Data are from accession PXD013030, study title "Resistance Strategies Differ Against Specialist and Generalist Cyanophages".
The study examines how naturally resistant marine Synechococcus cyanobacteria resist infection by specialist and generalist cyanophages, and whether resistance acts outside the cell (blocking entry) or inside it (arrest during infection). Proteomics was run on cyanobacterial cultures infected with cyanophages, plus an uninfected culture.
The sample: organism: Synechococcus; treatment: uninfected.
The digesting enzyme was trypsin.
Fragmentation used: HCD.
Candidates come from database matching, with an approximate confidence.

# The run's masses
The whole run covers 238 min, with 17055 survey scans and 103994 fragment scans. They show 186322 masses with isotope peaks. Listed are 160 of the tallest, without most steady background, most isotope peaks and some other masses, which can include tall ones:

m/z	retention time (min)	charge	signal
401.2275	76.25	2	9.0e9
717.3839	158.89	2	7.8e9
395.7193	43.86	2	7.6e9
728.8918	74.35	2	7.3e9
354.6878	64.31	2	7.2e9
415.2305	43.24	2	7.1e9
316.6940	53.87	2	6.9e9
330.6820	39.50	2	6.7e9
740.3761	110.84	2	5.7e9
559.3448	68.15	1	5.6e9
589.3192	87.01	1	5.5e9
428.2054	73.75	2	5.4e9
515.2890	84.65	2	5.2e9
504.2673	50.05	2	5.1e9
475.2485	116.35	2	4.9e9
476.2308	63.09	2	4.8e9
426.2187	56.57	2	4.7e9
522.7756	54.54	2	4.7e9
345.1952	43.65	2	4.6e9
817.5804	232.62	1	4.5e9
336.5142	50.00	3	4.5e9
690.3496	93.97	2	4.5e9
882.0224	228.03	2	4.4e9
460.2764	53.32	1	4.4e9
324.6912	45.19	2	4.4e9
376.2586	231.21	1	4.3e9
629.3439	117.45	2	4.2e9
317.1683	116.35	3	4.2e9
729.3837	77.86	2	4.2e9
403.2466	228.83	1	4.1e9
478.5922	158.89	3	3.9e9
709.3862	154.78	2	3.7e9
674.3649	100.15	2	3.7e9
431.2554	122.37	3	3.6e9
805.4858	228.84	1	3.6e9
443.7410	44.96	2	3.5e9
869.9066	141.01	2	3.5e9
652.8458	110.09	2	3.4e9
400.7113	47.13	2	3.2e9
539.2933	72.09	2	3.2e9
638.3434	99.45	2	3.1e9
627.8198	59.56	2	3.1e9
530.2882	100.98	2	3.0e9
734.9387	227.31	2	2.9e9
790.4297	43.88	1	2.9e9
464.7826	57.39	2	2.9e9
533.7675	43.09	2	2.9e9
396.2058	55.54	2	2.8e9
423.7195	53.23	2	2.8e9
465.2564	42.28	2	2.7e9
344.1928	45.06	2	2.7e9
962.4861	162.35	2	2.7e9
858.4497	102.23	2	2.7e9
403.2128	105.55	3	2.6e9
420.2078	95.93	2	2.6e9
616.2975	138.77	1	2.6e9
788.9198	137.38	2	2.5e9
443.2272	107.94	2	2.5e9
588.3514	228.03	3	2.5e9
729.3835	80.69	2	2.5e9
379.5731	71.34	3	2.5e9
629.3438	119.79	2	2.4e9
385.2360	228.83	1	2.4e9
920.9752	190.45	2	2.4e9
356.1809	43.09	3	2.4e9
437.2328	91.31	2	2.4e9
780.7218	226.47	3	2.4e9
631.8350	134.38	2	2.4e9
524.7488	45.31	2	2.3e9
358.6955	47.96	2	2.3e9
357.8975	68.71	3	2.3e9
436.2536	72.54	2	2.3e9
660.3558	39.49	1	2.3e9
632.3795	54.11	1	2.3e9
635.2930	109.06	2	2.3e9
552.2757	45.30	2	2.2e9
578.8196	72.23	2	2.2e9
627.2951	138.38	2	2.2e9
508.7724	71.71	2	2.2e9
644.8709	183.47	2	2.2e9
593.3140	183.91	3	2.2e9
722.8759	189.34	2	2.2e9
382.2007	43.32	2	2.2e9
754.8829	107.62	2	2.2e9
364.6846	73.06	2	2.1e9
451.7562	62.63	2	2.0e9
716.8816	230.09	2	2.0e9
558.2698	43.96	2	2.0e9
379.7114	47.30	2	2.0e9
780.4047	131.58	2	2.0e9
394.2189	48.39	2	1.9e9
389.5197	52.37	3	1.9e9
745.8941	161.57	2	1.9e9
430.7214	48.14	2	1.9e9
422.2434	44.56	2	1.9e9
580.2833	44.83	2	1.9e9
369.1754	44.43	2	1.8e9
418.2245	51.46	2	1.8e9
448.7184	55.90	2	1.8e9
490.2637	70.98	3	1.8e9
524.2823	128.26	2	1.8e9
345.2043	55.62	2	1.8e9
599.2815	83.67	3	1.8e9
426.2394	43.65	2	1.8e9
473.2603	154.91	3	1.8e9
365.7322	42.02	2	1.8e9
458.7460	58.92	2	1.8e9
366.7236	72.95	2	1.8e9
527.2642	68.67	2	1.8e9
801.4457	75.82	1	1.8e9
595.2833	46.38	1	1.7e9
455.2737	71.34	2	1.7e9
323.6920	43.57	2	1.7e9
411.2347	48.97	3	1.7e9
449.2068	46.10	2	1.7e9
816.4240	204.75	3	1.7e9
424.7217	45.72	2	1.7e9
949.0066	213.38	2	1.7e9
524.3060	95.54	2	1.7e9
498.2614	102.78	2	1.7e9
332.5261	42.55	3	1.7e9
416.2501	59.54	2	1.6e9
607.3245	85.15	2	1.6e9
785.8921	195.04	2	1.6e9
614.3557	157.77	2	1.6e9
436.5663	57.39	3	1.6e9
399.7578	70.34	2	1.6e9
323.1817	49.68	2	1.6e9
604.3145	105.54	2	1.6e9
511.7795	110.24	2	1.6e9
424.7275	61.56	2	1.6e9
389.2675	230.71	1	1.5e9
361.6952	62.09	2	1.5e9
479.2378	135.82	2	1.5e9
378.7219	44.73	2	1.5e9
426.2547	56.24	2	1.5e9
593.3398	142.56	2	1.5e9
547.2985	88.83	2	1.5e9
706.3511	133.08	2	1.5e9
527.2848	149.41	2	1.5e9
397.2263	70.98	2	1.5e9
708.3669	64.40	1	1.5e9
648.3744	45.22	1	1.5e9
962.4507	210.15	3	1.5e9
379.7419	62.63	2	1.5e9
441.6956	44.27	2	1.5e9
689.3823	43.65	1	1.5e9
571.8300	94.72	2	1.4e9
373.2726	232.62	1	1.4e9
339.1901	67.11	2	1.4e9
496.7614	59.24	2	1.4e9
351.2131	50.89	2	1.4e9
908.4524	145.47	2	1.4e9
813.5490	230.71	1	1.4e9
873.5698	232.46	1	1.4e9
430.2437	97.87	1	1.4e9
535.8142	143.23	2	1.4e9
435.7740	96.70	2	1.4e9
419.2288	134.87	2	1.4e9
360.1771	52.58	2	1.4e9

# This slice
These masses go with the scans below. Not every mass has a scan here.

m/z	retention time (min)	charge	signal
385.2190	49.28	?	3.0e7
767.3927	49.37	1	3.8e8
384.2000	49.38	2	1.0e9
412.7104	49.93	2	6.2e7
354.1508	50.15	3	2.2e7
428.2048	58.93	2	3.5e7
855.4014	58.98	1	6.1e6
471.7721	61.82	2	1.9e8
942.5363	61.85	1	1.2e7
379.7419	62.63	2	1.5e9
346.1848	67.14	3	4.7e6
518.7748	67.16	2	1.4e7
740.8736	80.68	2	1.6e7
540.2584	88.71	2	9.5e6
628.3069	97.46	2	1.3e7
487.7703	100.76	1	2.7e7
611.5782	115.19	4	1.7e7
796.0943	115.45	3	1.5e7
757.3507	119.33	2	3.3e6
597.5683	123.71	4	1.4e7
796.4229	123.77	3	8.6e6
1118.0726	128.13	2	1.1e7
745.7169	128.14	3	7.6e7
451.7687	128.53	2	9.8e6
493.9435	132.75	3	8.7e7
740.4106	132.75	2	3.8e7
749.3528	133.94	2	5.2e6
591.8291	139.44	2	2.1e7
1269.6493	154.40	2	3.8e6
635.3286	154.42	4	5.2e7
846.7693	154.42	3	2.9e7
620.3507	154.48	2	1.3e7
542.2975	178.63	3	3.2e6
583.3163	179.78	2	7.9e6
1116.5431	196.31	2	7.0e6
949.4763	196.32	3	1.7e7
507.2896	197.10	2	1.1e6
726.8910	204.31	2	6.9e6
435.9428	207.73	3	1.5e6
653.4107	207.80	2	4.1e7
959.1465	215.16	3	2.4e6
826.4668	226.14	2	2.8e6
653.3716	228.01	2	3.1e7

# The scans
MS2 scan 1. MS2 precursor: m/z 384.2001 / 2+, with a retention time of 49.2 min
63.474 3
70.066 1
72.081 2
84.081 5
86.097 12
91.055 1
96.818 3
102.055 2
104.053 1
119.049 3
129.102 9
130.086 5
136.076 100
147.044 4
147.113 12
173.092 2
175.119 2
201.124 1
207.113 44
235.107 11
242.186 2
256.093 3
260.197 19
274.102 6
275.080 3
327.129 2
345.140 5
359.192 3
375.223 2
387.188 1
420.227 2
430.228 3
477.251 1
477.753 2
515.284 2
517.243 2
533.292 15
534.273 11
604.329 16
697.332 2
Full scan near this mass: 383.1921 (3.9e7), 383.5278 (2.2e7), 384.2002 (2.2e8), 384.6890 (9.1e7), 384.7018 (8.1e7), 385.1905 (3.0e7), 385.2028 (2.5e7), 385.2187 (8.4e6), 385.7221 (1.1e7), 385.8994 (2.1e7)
Assignments:
136.08  immonium Y
207.11  a2
260.20  y2
604.33  y6
533.29  y5
147.11  y1
86.10  immonium L/I
235.11  b2
129.10  y1-H2O
274.10  int GTD
345.14  int AGTD
130.09  y1-NH3
84.08  immonium K-NH3
256.09  int GTD-H2O
375.22  y3
515.28  y5-H2O
242.19  y2-H2O
387.19  int GTDI
Ranking:
1) YAGTDIK (0.99)

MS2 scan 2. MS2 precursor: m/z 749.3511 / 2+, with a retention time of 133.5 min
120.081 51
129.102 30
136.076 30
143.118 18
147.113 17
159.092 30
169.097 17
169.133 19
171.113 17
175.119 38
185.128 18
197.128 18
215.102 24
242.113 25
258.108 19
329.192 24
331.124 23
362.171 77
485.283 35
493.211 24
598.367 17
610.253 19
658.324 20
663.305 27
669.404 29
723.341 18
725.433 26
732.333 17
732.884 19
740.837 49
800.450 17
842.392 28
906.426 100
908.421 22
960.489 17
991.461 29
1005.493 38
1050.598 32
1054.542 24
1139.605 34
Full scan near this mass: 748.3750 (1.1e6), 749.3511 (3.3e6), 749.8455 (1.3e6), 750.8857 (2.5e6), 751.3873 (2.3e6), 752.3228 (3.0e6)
Assignments:
906.43  y9
362.17  b3
120.08  immonium F
740.84  precursor-NH3²⁺
175.12  y1
1005.49  y10
663.31  y6
215.10  b2
493.21  b4
732.33  y7-H2O
Ranking:
1) DVFMVGVSGSTENR (0.90)

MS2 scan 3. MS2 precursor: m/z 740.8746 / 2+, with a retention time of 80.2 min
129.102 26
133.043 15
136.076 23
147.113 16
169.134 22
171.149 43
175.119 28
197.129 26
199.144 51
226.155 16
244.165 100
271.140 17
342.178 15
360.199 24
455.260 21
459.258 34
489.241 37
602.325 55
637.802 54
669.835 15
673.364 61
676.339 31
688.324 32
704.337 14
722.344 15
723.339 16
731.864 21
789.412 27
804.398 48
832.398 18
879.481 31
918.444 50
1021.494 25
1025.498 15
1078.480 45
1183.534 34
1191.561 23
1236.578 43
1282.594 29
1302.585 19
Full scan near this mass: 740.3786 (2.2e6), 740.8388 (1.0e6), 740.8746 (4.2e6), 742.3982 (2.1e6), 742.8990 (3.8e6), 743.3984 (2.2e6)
Assignments:
199.14  b2
804.40  y9
171.15  a2
1183.53  y12
676.34  y8
1282.59  y13
175.12  y1
136.08  immonium Y
731.86  precursor-H2O²⁺
Ranking:
1) VVVS(+27.99)TYQSASGAGAR (0.20)
2) VVVST(+27.99)YQSASGAGAR (0.15)
3) something unlisted (0.65)
Too few site-determining ions to place the modification firmly.

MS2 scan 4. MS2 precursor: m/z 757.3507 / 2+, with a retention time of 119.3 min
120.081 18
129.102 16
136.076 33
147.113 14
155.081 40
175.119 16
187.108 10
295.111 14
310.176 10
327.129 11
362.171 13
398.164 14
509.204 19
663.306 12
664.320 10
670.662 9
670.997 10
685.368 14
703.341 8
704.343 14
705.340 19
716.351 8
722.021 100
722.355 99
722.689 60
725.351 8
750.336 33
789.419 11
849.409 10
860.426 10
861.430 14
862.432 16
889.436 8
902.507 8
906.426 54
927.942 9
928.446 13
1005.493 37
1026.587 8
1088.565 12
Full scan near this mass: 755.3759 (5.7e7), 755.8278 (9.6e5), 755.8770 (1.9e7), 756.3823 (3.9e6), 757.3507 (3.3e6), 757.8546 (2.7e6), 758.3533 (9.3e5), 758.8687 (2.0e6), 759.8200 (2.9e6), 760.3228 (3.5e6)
Relative to scan 2, the neutral mass is about 16.00 Da heavier. Recurring here: that scan's b3, y1, y6, y9 and y10. Shifted by that mass: scan 2's b4 to 509.20.
Assignments:
906.43  y9
1005.49  y10
750.34  y7
509.20  b4
120.08  immonium F
175.12  y1
362.17  b3
663.31  y6
187.11  a2
849.41  y8
725.35  precursor-CH4SO²⁺
Ranking:
1) DVFM(+15.99)VGVSGSTENR (0.99)

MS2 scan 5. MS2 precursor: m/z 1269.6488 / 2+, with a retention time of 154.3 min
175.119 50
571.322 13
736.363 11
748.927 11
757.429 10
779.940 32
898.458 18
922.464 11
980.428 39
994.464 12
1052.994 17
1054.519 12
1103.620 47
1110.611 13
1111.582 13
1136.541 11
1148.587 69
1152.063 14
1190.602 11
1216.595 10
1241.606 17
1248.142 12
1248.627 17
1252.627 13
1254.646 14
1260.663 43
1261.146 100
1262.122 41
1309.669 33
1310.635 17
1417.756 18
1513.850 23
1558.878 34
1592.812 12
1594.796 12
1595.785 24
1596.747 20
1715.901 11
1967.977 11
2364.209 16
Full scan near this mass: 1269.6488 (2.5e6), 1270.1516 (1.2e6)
Assignments:
1261.15  precursor-NH3²⁺
1148.59  y20²⁺
175.12  y1
1260.66  precursor-H2O²⁺
980.43  b8
1558.88  y14
779.94  y14²⁺
2364.21  b21
571.32  y5
1967.98  b17
736.36  b6
1136.54  b9
Ranking:
1) IEHQVEEDRSQSGVFLIGPLER (0.90)

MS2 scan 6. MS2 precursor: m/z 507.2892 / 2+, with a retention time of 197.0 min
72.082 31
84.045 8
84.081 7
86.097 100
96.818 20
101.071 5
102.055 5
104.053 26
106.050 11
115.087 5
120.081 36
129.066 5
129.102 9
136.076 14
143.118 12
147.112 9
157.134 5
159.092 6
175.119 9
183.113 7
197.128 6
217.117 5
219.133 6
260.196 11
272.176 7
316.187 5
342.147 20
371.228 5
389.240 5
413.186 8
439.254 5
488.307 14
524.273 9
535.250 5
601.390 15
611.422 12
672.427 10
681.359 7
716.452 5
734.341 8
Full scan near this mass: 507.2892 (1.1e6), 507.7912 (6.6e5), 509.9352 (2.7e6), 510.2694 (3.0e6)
Assignments:
86.10  immonium L/I
72.08  immonium V
104.05  immonium M
342.15  b3
601.39  y5
488.31  y4
260.20  y2
672.43  y6
129.10  y1-H2O
147.11  y1
84.05  a1
413.19  b4
183.11  a2
84.08  immonium K-NH3
101.07  immonium Q
389.24  y3
102.06  immonium E
371.23  y3-H2O
Ranking:
1) (-17.03)-QVMALVELK (0.99)

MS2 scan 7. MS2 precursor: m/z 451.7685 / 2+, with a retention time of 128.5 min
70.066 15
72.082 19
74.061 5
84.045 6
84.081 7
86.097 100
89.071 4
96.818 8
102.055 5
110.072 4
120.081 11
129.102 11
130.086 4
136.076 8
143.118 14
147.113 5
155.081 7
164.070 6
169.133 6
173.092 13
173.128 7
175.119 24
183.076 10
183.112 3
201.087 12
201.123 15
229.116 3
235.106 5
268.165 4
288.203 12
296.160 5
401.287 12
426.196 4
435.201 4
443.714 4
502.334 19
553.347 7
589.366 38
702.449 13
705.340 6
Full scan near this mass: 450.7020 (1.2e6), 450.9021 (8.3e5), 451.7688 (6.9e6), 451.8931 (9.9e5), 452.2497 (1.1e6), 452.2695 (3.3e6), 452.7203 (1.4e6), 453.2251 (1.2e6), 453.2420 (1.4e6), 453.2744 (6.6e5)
Assignments:
86.10  immonium L/I
589.37  y5
175.12  y1
502.33  y4
201.12  int LS
173.09  a2
702.45  y6
288.20  y2
201.09  b2
401.29  y3
183.08  b2-H2O
173.13  int LS-CO
84.05  immonium E-H2O
102.06  a1
296.16  b3-H2O
74.06  immonium T
183.11  int LS-H2O
Ranking:
1) EALSTLLR (0.99)

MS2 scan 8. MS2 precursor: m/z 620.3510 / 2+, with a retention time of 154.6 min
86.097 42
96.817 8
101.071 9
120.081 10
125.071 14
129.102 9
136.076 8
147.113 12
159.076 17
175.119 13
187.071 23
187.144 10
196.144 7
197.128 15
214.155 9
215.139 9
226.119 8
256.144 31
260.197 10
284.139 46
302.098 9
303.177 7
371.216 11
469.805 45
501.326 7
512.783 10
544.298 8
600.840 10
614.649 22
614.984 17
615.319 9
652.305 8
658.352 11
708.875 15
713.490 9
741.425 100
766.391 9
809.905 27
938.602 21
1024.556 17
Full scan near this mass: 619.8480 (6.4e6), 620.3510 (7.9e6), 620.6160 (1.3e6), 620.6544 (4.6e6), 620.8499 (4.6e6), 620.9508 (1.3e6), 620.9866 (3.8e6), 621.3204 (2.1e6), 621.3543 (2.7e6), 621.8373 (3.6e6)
Assignments:
469.81  y8²⁺
86.10  immonium L/I
187.07  b2
938.60  y8
159.08  a2
147.11  y1
260.20  y2
302.10  b3
713.49  y6
101.07  immonium Q
129.10  y1-H2O
Ranking:
1) DADPQQLLVLK (0.99)

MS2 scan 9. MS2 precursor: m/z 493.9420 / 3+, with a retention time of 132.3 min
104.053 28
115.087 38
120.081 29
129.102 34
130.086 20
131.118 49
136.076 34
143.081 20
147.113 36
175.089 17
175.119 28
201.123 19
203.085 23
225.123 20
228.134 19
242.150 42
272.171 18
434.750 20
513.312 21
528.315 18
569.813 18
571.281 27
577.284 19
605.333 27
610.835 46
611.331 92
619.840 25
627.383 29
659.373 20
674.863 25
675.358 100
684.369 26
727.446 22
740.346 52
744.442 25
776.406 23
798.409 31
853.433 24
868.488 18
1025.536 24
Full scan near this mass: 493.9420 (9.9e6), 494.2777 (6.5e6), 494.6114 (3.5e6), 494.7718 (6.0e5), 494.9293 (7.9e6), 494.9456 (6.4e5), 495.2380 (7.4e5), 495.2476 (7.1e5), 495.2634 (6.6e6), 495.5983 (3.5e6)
Assignments:
675.36  y11-NH3²⁺
611.33  y10-NH3²⁺
610.84  y10-H2O²⁺
242.15  b2
147.11  y1
129.10  y1-H2O
674.86  y11-H2O²⁺
619.84  y10²⁺
434.75  y7²⁺
225.12  b2-NH3
130.09  y1-NH3
868.49  y7
Ranking:
1) LQQLEHELQTLK (0.90)
Probable co-eluting peptide: AAMALNLNIAEHSK, 3+, precursor 494.93. Ions: b2 143.08, y5 571.28, y6 684.37, y7 798.41, y9 1025.54

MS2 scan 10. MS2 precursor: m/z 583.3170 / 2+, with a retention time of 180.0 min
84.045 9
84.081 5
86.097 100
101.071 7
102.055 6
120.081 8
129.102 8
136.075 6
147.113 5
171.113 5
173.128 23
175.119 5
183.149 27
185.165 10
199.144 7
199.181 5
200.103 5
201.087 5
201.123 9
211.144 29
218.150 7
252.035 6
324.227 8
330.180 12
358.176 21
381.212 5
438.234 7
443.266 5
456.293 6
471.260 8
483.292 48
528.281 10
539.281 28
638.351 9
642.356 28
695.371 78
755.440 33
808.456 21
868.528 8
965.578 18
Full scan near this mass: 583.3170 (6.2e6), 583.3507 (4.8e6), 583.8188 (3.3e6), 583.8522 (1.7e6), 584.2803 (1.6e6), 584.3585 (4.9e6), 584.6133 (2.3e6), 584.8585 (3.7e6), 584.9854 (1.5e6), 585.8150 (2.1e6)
Assignments:
86.10  immonium L/I
695.37  y7
539.28  y5
358.18  b3
808.46  y8
330.18  a3
528.28  b5
201.12  y2-NH3
638.35  y6
84.05  a1
471.26  b4
120.08  immonium F
129.10  y1-H2O
218.15  y2
438.23  y4
101.07  immonium Q
136.08  immonium Y
443.27  a4
147.11  y1
171.11  int IG
381.21  y3
84.08  immonium K-NH3
Ranking:
1) (-17.03)-QFVIGVTGYAK (0.99)

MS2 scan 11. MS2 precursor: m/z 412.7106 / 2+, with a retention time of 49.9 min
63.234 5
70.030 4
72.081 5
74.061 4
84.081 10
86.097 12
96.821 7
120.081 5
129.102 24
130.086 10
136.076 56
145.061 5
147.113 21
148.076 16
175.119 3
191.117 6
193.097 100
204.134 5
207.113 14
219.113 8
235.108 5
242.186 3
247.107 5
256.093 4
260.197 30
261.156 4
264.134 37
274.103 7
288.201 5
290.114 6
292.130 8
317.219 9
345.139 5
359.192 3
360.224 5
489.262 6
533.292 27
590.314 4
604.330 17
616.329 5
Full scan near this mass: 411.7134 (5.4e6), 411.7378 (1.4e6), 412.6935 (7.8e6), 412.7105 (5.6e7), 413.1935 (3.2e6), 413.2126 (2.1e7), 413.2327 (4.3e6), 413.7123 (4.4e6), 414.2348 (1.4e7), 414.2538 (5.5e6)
Relative to scan 1, the neutral mass is about 57.02 Da heavier. Recurring here: scan 1's y1, y2, y5 and y6. Moved by the same mass: scan 1's b2 to 292.13.
Assignments:
193.10  a1
136.08  immonium Y
264.13  a2
260.20  y2
533.29  y5
129.10  y1-H2O
147.11  y1
604.33  y6
86.10  immonium L/I
130.09  y1-NH3
84.08  immonium K-NH3
292.13  b2
274.10  int GTD
345.14  int AGTD
74.06  immonium T
256.09  int GTD-H2O
242.19  y2-H2O
Ranking:
1) (+57.02)-YAGTDIK (0.60)
2) something unlisted (0.40)

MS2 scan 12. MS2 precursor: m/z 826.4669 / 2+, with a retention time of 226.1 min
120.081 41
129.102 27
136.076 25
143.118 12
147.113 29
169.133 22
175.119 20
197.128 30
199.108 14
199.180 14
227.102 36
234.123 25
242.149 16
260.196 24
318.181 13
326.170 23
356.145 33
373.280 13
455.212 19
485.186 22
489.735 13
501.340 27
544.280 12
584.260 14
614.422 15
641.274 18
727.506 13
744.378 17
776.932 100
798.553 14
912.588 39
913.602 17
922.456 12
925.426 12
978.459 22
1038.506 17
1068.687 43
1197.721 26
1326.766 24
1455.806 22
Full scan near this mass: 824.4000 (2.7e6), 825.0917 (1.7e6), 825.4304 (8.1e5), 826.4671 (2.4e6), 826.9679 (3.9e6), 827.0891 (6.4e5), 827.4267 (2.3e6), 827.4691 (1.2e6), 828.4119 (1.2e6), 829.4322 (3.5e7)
Assignments:
776.93  y14²⁺
1068.69  y10
912.59  y8
227.10  int PE
356.15  int PEE
197.13  b2
147.11  y1
129.10  y1-H2O
501.34  y4
1197.72  y11
1326.77  y12
260.20  y2
326.17  b3
485.19  int PEEE
169.13  a2
1455.81  y13
455.21  b4
641.27  b6
1038.51  b10
242.15  int IQ
614.42  y5
584.26  b5
199.11  int PE-CO
798.55  y7
373.28  y3
727.51  y6
925.43  b9
Ranking:
1) VPEEEGVNALIQLIK (0.99)

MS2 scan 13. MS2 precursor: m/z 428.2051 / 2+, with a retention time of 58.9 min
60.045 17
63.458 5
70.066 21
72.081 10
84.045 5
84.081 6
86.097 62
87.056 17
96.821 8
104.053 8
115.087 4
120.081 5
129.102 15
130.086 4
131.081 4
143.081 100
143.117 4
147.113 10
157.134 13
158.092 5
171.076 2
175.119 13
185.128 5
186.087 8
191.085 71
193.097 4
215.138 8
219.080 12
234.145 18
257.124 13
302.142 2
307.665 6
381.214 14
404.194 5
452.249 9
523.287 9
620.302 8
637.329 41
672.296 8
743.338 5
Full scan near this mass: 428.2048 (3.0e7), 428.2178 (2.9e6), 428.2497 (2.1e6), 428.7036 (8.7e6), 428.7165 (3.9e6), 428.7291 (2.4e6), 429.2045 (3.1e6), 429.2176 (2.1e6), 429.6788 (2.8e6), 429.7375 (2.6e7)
Assignments:
191.09  a2
637.33  y6
234.15  y2
87.06  immonium N
60.05  a1
129.10  y1-H2O
381.21  y3
257.12  int NAA
219.08  b2
147.11  y1
523.29  y5
452.25  y4
104.05  immonium M
620.30  y6-NH3
84.08  immonium K-NH3
120.08  immonium F
404.19  int NAAF
130.09  y1-NH3
Ranking:
1) SMNAAFSK (0.99)

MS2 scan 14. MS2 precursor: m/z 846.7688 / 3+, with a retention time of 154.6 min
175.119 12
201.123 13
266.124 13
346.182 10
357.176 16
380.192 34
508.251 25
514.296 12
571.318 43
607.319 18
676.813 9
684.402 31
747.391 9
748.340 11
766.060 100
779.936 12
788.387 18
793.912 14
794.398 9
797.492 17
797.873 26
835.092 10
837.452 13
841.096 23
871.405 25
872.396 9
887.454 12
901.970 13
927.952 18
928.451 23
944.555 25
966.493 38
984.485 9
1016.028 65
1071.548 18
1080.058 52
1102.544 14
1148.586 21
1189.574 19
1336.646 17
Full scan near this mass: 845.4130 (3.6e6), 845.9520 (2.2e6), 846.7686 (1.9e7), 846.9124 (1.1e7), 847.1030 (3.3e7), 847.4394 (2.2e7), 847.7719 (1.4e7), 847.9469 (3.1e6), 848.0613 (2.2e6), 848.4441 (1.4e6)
The same neutral mass as scan 5, in a different charge state and at about the same time. The peaks in common include that scan's y1, y5, y14²⁺ and y20²⁺.
Assignments:
766.06  y20³⁺
1016.03  y18²⁺
1080.06  y19²⁺
571.32  y5
966.49  y17²⁺
380.19  b3
684.40  y6
797.87  b14²⁺
508.25  b4
944.56  y8
871.41  b15²⁺
841.10  precursor-NH3³⁺
928.45  b16²⁺ 13C
1148.59  y20²⁺
607.32  b5
927.95  b16²⁺
1071.55  y19-NH3²⁺
797.49  y7
266.12  int HQ
837.45  y15²⁺
901.97  y16²⁺
514.30  y4
175.12  y1
779.94  y14²⁺
748.34  b13²⁺
984.49  b17²⁺
Ranking:
1) IEHQVEEDRSQSGVFLIGPLER (0.99)
Probable co-eluting peptide: DLQFSSQVEVVDGNR, 2+, precursor 846.91. Ions: y3 346.18, b3 357.18, y7 788.39, y8 887.45, y10 1102.54, y11 1189.57, y12 1336.65

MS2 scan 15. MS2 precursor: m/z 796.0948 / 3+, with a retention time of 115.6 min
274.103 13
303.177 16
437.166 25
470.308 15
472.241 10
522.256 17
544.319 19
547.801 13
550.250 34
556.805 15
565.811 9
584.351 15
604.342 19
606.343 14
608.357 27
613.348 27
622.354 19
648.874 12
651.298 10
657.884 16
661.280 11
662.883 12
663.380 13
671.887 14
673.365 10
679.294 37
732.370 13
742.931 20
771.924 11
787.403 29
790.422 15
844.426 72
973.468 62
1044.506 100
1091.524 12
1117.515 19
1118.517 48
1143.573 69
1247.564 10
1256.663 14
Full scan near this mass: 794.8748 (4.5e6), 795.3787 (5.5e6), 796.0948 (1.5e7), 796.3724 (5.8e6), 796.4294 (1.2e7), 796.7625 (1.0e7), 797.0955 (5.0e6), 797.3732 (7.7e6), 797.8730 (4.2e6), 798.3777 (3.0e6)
Assignments:
1044.51  y11
844.43  y9
1143.57  y12
973.47  y10
787.40  y8
613.35  b11-H2O²⁺
544.32  y6
622.35  b11²⁺
303.18  y3
584.35  b5
470.31  b4
556.81  b10-H2O²⁺
790.42  precursor-NH3³⁺
671.89  b12²⁺
1256.66  y13
663.38  b12-NH3²⁺
662.88  b12-H2O²⁺
771.92  b14²⁺
673.37  y7
565.81  b10²⁺
Ranking:
1) RVTINKDTTTIVAEGNEAAVGAR (0.99)

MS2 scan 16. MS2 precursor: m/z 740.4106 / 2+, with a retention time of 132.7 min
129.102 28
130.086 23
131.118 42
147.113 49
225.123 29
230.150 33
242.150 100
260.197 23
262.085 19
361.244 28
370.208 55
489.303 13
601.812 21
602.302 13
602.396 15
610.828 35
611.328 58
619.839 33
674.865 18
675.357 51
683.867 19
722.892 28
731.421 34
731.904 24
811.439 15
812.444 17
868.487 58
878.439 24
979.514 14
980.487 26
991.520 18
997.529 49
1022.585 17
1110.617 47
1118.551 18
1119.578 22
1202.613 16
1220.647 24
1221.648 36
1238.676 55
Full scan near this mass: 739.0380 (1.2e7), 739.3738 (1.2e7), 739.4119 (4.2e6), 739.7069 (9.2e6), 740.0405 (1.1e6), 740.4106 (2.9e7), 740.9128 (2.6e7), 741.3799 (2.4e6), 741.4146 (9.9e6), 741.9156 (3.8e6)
Same neutral mass as scan 9, at another charge and at about the same time. Shared peaks include that scan's b2, y1, y7 and y10²⁺.
Assignments:
242.15  b2
611.33  y10-NH3²⁺
868.49  y7
370.21  b3
1238.68  y10
675.36  y11-NH3²⁺
147.11  y1
997.53  y8
1110.62  y9
1221.65  y10-NH3
619.84  y10²⁺
225.12  b2-NH3
129.10  y1-H2O
361.24  y3
878.44  b7
731.90  precursor-NH3²⁺
260.20  y2
130.09  y1-NH3
1119.58  b9
601.81  b10-H2O²⁺
683.87  y11²⁺
991.52  b8
674.87  y11-H2O²⁺
1202.61  b10-H2O
979.51  y8-H2O
602.30  b10-NH3²⁺
489.30  y4
Ranking:
1) LQQLEHELQTLK (0.99)

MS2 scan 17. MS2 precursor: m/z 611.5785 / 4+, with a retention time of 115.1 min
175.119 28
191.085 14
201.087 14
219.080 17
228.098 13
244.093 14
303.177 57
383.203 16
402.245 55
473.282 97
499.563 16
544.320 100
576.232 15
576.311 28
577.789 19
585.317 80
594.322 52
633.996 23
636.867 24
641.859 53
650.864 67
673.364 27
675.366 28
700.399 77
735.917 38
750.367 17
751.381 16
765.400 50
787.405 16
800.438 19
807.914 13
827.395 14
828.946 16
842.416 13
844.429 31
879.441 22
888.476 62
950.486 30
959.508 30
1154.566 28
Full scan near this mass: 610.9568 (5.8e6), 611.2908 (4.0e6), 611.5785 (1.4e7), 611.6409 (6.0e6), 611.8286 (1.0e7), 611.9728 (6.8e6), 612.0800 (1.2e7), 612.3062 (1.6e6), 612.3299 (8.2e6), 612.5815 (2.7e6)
Assignments:
544.32  y6
473.28  y5
585.32  b10-H2O²⁺
700.40  b12²⁺
650.86  b11²⁺
303.18  y3
402.25  y4
641.86  b11-H2O²⁺
594.32  b10²⁺
735.92  b13²⁺
844.43  y9
950.49  b17²⁺
175.12  y1
673.36  y7
634.00  b17³⁺
800.44  b14²⁺
828.95  b15²⁺
787.41  y8
244.09  int NE
201.09  int AE
827.40  y9-NH3
Ranking:
1) RVTINK(+57.02)DTTTIVAEGNEAAVGAR (0.30)
2) RVTINKD(+57.02)TTTIVAEGNEAAVGAR (0.15)
3) (+57.02)-RVTINKDTTTIVAEGNEAAVGAR (0.05)
4) something unlisted (0.50)
Too few site-determining ions to place the modification firmly.

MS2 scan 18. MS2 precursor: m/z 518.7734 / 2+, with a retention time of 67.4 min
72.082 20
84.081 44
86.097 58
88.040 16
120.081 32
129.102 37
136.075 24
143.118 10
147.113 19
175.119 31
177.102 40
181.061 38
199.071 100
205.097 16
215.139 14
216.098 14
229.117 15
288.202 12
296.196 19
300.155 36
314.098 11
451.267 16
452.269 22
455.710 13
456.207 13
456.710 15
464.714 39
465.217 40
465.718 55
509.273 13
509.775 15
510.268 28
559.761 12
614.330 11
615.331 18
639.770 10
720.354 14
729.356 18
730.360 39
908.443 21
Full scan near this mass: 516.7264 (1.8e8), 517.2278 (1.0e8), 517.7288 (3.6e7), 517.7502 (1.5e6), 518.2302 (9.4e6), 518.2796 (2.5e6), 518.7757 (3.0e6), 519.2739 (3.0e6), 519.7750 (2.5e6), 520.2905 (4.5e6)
Assignments:
86.10  immonium L/I
84.08  immonium K-NH3
120.08  immonium F
175.12  y1
510.27  precursor-NH3²⁺
908.44  y8
509.78  precursor-H2O²⁺
288.20  y2
Ranking:
1) KGTEEFGIR (0.90)

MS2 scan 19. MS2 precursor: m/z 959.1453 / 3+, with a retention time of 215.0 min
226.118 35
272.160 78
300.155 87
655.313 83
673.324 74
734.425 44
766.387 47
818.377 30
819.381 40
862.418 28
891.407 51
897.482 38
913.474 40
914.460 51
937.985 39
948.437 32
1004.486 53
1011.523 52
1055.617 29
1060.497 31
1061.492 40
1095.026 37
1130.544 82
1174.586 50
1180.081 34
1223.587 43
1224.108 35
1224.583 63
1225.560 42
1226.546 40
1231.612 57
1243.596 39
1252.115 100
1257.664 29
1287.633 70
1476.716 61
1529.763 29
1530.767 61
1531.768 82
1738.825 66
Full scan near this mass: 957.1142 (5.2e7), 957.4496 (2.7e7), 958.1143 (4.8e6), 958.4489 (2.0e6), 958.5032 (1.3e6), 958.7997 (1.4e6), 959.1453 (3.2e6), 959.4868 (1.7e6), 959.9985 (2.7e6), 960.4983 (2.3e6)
Assignments:
1252.12  y23²⁺
300.16  b3
1130.54  y20²⁺
272.16  a3
1287.63  y24²⁺
1738.83  y15
1011.52  y8
734.43  y6
1223.59  y22²⁺
1061.49  b21-H2O²⁺
1243.60  y23-NH3²⁺
897.48  y7
1095.03  y19²⁺
1180.08  y21²⁺
Ranking:
1) GELAGSVAALEHPSDDEALNYGEIFLR isolated at M+2 (0.90)

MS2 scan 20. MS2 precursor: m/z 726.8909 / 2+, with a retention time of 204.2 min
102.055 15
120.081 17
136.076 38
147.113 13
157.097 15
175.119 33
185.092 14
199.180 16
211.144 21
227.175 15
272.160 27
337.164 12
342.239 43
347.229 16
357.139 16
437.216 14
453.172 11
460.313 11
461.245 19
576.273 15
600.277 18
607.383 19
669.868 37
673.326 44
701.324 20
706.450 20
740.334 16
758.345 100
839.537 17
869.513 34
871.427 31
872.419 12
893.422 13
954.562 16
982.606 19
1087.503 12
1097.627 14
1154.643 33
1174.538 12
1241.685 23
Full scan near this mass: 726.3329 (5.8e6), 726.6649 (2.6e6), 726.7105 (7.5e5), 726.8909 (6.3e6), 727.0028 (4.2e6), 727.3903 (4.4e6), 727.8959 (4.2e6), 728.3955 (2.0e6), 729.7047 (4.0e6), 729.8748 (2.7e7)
Assignments:
136.08  immonium Y
669.87  y12²⁺
869.51  y7
1154.64  y10
1241.69  y11
706.45  y6
607.38  y5
982.61  y8
120.08  immonium F
347.23  y3
357.14  int PSGD
1097.63  y9
147.11  y1
453.17  b6-H2O
460.31  y4
Ranking:
1) GGPSGDLYVFLTVK (0.99)
Probable co-eluting peptide: AGISAGDC(+57.02)ASLSSEIGTYFDR, 3+, precursor 726.33. Ions: y1 175.12, y3 437.22, y4 600.28, y5 701.32, y6 758.35, y7 871.43, y9 1087.50, y10 1174.54

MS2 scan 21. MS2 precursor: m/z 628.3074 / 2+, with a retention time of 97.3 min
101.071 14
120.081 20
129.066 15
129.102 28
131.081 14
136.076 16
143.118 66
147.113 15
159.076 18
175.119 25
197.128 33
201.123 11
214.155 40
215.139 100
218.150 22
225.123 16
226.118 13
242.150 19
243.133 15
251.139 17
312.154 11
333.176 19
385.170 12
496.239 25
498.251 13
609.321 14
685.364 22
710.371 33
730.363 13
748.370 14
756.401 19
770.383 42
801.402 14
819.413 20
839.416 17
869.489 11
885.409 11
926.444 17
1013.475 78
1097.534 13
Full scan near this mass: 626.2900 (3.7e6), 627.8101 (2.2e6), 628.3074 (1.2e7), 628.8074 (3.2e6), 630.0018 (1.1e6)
Assignments:
215.14  a2
1013.48  y9
710.37  y6
129.10  y1-H2O
496.24  y4
218.15  y2
333.18  y3
839.42  y7
926.44  y8
136.08  immonium Y
225.12  b2-H2O
147.11  y1
243.13  b2
609.32  y5
312.15  b3-H2O
201.12  y2-NH3
Ranking:
1) EISSETLYDAK (0.99)

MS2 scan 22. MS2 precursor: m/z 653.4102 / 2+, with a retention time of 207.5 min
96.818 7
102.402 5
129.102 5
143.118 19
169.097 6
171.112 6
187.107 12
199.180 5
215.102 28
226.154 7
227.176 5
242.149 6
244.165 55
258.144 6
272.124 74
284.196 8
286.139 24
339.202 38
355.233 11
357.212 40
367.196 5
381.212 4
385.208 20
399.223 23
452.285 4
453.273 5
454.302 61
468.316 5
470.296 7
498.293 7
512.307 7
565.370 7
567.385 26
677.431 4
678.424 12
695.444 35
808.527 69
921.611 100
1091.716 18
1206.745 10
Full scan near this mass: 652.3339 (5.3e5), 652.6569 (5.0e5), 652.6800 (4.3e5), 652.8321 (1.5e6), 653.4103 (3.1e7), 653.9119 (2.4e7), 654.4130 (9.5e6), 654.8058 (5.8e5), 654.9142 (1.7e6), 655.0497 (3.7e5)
Assignments:
921.61  y8
272.12  b3
808.53  y7
454.30  y4
244.17  y2
357.21  a4
339.20  int QLP
695.44  y6
215.10  b2
567.39  y5
286.14  int DGI
399.22  int DGIL
385.21  b4
143.12  int GI-CO
1091.72  y10
187.11  a2
355.23  int LLQ
1206.75  y11
284.20  int GIL
226.15  y2-H2O
498.29  b5
470.30  a5
242.15  int LQ
171.11  int GI
468.32  int ILLQ
199.18  int IL-CO
129.10  y1-H2O
227.18  int IL
367.20  b4-H2O
452.29  int LQLP
Ranking:
1) VDGILLQLPLPK (0.99)

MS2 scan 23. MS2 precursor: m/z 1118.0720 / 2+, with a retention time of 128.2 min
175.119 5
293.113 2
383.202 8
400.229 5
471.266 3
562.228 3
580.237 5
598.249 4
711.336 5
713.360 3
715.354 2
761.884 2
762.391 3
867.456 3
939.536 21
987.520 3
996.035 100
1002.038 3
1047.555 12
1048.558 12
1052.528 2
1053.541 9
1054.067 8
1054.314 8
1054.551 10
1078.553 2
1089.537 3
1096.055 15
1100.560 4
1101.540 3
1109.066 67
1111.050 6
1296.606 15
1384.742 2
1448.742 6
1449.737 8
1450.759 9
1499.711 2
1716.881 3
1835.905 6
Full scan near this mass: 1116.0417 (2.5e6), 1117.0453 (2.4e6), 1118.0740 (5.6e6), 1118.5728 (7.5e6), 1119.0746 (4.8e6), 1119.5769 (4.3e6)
Assignments:
996.04  y18²⁺
1109.07  precursor-H2O²⁺
939.54  y8
1296.61  b12
1054.55  y9
1053.54  y19²⁺
383.20  y3-NH3
1835.91  b17
175.12  y1
400.23  y3
867.46  y15²⁺
471.27  y4
1716.88  y15-NH3
987.52  y18-NH3²⁺
713.36  y6
762.39  b14²⁺ 13C
1052.53  b10
761.88  b14²⁺
Ranking:
1) EDGVTPTPVREDILNQAPQR (0.99)

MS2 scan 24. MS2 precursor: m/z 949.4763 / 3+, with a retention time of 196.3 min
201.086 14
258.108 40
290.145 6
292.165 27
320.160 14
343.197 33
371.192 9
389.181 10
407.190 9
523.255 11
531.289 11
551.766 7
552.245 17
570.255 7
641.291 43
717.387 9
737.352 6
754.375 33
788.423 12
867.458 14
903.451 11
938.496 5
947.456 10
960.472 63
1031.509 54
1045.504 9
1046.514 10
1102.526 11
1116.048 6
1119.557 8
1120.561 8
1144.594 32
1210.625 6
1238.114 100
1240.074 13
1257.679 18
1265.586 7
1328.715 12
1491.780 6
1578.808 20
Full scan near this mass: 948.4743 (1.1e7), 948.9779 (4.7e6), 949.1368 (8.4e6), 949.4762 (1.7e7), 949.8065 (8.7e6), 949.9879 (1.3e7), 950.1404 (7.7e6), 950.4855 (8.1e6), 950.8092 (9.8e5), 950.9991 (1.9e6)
Assignments:
1238.11  y21²⁺
258.11  b3
343.20  a4
201.09  b2
1102.53  y10
523.26  y9²⁺
1046.51  y9 13C
371.19  b4
1045.50  y9
1265.59  y11
551.77  y10²⁺
1116.05  y19²⁺
Ranking:
1) AEGIPFTSFRPTYIYGPGNYNPVER isolated at M+1 (0.90)

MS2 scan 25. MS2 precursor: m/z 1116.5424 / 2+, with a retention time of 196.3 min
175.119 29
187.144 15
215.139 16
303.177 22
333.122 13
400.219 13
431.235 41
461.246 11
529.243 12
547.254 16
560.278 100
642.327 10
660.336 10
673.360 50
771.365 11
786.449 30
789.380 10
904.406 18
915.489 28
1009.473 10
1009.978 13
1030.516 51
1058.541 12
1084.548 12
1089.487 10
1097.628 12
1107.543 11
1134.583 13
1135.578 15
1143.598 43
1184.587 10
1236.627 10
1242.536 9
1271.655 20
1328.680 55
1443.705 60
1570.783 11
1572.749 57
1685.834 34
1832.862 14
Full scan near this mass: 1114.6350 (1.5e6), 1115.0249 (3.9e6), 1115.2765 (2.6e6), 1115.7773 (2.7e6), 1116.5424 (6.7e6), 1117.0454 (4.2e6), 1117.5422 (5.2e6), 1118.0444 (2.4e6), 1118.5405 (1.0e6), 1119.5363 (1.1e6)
Assignments:
560.28  y4
1443.71  y12
1572.75  y13
1328.68  y11
1030.52  y8
673.36  y5
1143.60  y9
431.24  y3
1685.83  y14
786.45  y6
175.12  y1
915.49  y7
303.18  y2
1271.66  y10
904.41  b8
547.25  b5
215.14  b2
187.14  a2
1832.86  y15
1009.98  y17²⁺ 13C
400.22  b4
333.12  int GQM(+15.99)
1084.55  precursor-CH4SO²⁺
529.24  b5-H2O
771.37  b7-H2O
1107.54  precursor-H2O²⁺
642.33  b6-H2O
1089.49  b10
789.38  b7
1009.47  y17²⁺
660.34  b6
Ranking:
1) TLGQM(+15.99)LEDGQLDELIEQQR (0.99)

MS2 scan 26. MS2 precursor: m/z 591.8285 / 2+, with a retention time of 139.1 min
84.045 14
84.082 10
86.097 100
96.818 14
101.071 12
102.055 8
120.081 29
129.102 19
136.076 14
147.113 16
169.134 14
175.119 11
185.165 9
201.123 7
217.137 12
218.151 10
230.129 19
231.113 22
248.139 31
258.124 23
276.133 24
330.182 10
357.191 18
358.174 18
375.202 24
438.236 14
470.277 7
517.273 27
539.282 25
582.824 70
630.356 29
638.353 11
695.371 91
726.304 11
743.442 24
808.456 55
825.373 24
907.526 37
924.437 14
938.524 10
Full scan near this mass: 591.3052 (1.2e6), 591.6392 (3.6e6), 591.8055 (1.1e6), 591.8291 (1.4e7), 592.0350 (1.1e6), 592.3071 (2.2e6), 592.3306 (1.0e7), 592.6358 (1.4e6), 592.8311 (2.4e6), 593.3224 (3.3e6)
Relative to scan 10, this peptide measures about 17.02 Da heavier. Recurring here: scan 10's y1, y2, y4, y5, y6, y7 and y8. Shifted by that mass: scan 10's b3 to 375.20.
Assignments:
86.10  immonium L/I
695.37  y7
582.82  precursor-H2O²⁺
808.46  y8
907.53  y9
248.14  a2
120.08  immonium F
539.28  y5
375.20  b3
276.13  b2
258.12  b2-H2O
129.10  y1-H2O
358.17  b3-NH3
357.19  b3-H2O
147.11  y1
438.24  y4
84.05  immonium Q-NH3
136.08  immonium Y
101.07  a1
638.35  y6
84.08  immonium K-NH3
218.15  y2
201.12  y2-NH3
470.28  b4-H2O
Ranking:
1) QFVIGVTGYAK (0.99)

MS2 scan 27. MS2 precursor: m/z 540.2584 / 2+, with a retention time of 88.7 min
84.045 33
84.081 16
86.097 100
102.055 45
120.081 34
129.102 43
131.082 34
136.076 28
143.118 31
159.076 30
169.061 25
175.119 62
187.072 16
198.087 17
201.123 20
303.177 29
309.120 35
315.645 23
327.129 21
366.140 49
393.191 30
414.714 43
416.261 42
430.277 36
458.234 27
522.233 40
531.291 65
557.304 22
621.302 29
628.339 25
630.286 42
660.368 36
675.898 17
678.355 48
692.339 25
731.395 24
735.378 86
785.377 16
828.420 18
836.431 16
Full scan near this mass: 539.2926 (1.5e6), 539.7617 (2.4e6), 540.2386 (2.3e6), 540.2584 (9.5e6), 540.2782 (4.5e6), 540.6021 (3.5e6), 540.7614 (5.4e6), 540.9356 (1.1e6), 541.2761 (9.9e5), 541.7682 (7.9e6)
Assignments:
86.10  immonium L/I
735.38  y6
531.29  y4
175.12  y1
678.36  y5
102.06  a1
416.26  y3
120.08  immonium F
84.05  immonium E-H2O
159.08  a2
303.18  y2
169.06  b2-H2O
327.13  b4-H2O
187.07  b2
836.43  y7
Ranking:
1) EGGTGFDLQR (0.99)

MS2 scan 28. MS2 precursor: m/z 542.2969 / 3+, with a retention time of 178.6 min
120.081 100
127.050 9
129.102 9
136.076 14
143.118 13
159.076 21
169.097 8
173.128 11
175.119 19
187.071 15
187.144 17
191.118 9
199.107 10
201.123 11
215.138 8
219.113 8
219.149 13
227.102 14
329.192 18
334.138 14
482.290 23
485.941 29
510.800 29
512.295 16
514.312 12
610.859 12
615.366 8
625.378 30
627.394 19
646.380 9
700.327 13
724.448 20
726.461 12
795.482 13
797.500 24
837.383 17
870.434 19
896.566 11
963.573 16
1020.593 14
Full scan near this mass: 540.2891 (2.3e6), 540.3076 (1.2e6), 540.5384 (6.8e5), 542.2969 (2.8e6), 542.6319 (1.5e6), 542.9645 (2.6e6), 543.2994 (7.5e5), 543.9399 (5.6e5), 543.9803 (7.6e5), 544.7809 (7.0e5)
Assignments:
120.08  immonium F
625.38  y5
510.80  y10²⁺
482.29  y9²⁺
159.08  a2
724.45  y6
175.12  y1
187.14  int LT-CO
512.30  y4
963.57  y9
187.07  b2
334.14  b3
1020.59  y10
795.48  y7
610.86  y12²⁺
201.12  int SL
173.13  int SL-CO
646.38  y13²⁺
191.12  int AF-CO
215.14  int LT
219.11  int AF
169.10  int PA
Ranking:
1) DAFASLGPAAVLTVHR (0.99)

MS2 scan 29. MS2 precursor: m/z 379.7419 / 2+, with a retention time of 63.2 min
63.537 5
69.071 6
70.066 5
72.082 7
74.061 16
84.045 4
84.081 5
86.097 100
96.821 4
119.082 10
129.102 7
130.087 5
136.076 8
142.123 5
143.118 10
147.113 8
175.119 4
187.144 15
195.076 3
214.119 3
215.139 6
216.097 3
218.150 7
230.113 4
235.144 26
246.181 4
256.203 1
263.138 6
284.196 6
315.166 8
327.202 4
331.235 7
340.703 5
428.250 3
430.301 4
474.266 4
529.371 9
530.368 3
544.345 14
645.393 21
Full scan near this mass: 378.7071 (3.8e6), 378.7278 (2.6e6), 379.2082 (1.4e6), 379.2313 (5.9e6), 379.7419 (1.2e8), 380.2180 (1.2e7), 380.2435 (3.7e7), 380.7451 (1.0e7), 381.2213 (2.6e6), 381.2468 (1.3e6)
Assignments:
86.10  immonium L/I
74.06  a1
529.37  y5
147.11  y1
72.08  immonium V
129.10  y1-H2O
284.20  int GLL
84.08  immonium K-NH3
130.09  y1-NH3
230.11  b2
84.05  immonium Q-NH3
246.18  y2
Ranking:
1) TQGLLVK (0.75)
2) something unlisted (0.25)

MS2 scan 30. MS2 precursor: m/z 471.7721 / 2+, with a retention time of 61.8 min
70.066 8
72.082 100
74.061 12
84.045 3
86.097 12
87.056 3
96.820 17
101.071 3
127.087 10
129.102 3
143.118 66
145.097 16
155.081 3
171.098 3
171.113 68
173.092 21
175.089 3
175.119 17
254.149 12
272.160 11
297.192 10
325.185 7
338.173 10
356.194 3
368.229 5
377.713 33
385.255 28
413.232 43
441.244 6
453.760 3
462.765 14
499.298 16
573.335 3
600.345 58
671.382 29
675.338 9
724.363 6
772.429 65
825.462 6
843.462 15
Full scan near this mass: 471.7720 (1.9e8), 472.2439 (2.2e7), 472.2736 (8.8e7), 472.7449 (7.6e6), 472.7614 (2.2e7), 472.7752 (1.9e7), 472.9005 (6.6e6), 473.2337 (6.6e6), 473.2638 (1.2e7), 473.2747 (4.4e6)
Assignments:
72.08  immonium V
171.11  b2
143.12  a2
772.43  y7
600.35  y5
413.23  y8-H2O²⁺
377.71  y7-H2O²⁺
671.38  y6
385.26  y3
173.09  int AT
175.12  y1
145.10  int AT-CO
499.30  y4
843.46  y8
462.77  precursor-H2O²⁺
74.06  immonium T
254.15  b3-H2O
86.10  immonium L/I
272.16  b3
70.07  immonium P
325.19  b4-H2O
825.46  y8-H2O
368.23  y3-NH3
155.08  int AT-H2O
87.06  immonium N
Ranking:
1) VATATNPLR (0.99)

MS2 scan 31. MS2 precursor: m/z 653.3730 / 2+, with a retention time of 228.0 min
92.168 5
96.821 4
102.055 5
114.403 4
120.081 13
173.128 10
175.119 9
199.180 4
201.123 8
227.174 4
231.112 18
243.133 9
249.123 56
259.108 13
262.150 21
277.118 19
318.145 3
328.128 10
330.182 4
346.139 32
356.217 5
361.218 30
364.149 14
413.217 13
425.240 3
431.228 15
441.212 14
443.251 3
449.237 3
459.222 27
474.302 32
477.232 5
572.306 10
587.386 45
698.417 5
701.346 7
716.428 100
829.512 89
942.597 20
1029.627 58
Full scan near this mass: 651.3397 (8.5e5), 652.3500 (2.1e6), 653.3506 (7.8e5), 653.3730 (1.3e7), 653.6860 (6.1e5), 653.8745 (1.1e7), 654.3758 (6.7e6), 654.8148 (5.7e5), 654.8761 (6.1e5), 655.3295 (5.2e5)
Assignments:
716.43  y6
829.51  y7
1029.63  y9
249.12  a2
587.39  y5
474.30  y4
346.14  b3-H2O
361.22  y3
459.22  b4-H2O
262.15  y2
942.60  y8
277.12  b2
364.15  b3
259.11  b2-H2O
120.08  immonium F
572.31  b5-H2O
173.13  int SL-CO
175.12  y1
243.13  int LE
201.12  int SL
701.35  b6-H2O
698.42  y6-H2O
356.22  int LLE
102.06  a1
477.23  b4
227.17  int LL
199.18  int LL-CO
443.25  int SLLE
449.24  a4
Ranking:
1) EFSLLELLVSR (0.99)

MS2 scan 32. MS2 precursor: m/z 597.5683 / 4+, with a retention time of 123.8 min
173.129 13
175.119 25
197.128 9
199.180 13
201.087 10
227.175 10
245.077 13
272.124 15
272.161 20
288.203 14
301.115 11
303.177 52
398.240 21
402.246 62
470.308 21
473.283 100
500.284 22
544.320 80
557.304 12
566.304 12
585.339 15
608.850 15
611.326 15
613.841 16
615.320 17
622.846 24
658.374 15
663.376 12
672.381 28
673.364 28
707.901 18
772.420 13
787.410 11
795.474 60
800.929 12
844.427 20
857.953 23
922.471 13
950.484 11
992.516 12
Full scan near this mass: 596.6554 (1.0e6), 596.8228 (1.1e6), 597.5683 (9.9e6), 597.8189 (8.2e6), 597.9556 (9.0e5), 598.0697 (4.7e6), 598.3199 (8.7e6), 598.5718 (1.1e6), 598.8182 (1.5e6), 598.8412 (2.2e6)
Relative to scan 15, the neutral mass is about 0.98 Da heavier. Recurring here: scan 15's b4, y3, y6, y7, y8 and y9. Shifted by that mass, divided by the ion's charge: that scan's b5 to 585.34, b10²⁺ to 566.30, b11²⁺ to 622.85, b12²⁺ to 672.38, b14²⁺ to 772.42.
Assignments:
473.28  y5
544.32  y6
402.25  y4
303.18  y3
672.38  b12²⁺
673.36  y7
175.12  y1
622.85  b11²⁺
857.95  b16²⁺
470.31  b4
844.43  y9
707.90  b13²⁺
615.32  b17³⁺
613.84  b11-H2O²⁺
585.34  b5
272.12  int EAA
922.47  b17²⁺
772.42  b14²⁺
566.30  b10²⁺
663.38  b12-H2O²⁺
557.30  b10-H2O²⁺
800.93  b15²⁺
787.41  y8
301.12  int EGN
201.09  int AE
Ranking:
1) RVTIN(+0.98)KDTTTIVAEGNEAAVGAR (0.98)

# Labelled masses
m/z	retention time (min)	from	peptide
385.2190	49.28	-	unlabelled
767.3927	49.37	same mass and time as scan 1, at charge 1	YAGTDIK
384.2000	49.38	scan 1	YAGTDIK
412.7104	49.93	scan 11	(+57.02)-YAGTDIK (uncertain)
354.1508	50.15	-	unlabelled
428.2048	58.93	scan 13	SMNAAFSK
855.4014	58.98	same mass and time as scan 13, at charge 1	SMNAAFSK
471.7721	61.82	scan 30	VATATNPLR
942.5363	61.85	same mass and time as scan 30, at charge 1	VATATNPLR
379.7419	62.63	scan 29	TQGLLVK (uncertain)
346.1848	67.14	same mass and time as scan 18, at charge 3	KGTEEFGIR
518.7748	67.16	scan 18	KGTEEFGIR
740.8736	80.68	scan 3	VVVS(+27.99)TYQSASGAGAR (only a guess)
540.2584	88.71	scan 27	EGGTGFDLQR
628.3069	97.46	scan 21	EISSETLYDAK
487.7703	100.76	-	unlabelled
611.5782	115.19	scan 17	RVTINK(+57.02)DTTTIVAEGNEAAVGAR (only a guess)
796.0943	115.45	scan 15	RVTINKDTTTIVAEGNEAAVGAR
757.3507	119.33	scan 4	DVFM(+15.99)VGVSGSTENR
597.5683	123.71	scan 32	RVTIN(+0.98)KDTTTIVAEGNEAAVGAR
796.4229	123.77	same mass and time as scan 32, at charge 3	RVTIN(+0.98)KDTTTIVAEGNEAAVGAR
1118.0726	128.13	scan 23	EDGVTPTPVREDILNQAPQR
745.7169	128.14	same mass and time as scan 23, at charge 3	EDGVTPTPVREDILNQAPQR
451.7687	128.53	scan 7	EALSTLLR
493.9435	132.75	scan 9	LQQLEHELQTLK
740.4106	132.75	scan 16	LQQLEHELQTLK
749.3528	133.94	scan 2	DVFMVGVSGSTENR
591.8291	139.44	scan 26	QFVIGVTGYAK
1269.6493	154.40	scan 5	IEHQVEEDRSQSGVFLIGPLER
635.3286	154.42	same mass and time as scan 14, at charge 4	IEHQVEEDRSQSGVFLIGPLER
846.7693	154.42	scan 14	IEHQVEEDRSQSGVFLIGPLER
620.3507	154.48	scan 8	DADPQQLLVLK
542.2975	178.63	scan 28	DAFASLGPAAVLTVHR
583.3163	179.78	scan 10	(-17.03)-QFVIGVTGYAK
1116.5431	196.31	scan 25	TLGQM(+15.99)LEDGQLDELIEQQR
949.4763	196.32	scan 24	AEGIPFTSFRPTYIYGPGNYNPVER isolated at M+1
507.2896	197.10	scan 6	(-17.03)-QVMALVELK
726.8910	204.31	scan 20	GGPSGDLYVFLTVK
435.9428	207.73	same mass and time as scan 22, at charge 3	VDGILLQLPLPK
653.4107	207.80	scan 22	VDGILLQLPLPK
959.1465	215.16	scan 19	GELAGSVAALEHPSDDEALNYGEIFLR isolated at M+2
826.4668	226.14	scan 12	VPEEEGVNALIQLIK
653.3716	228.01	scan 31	EFSLLELLVSR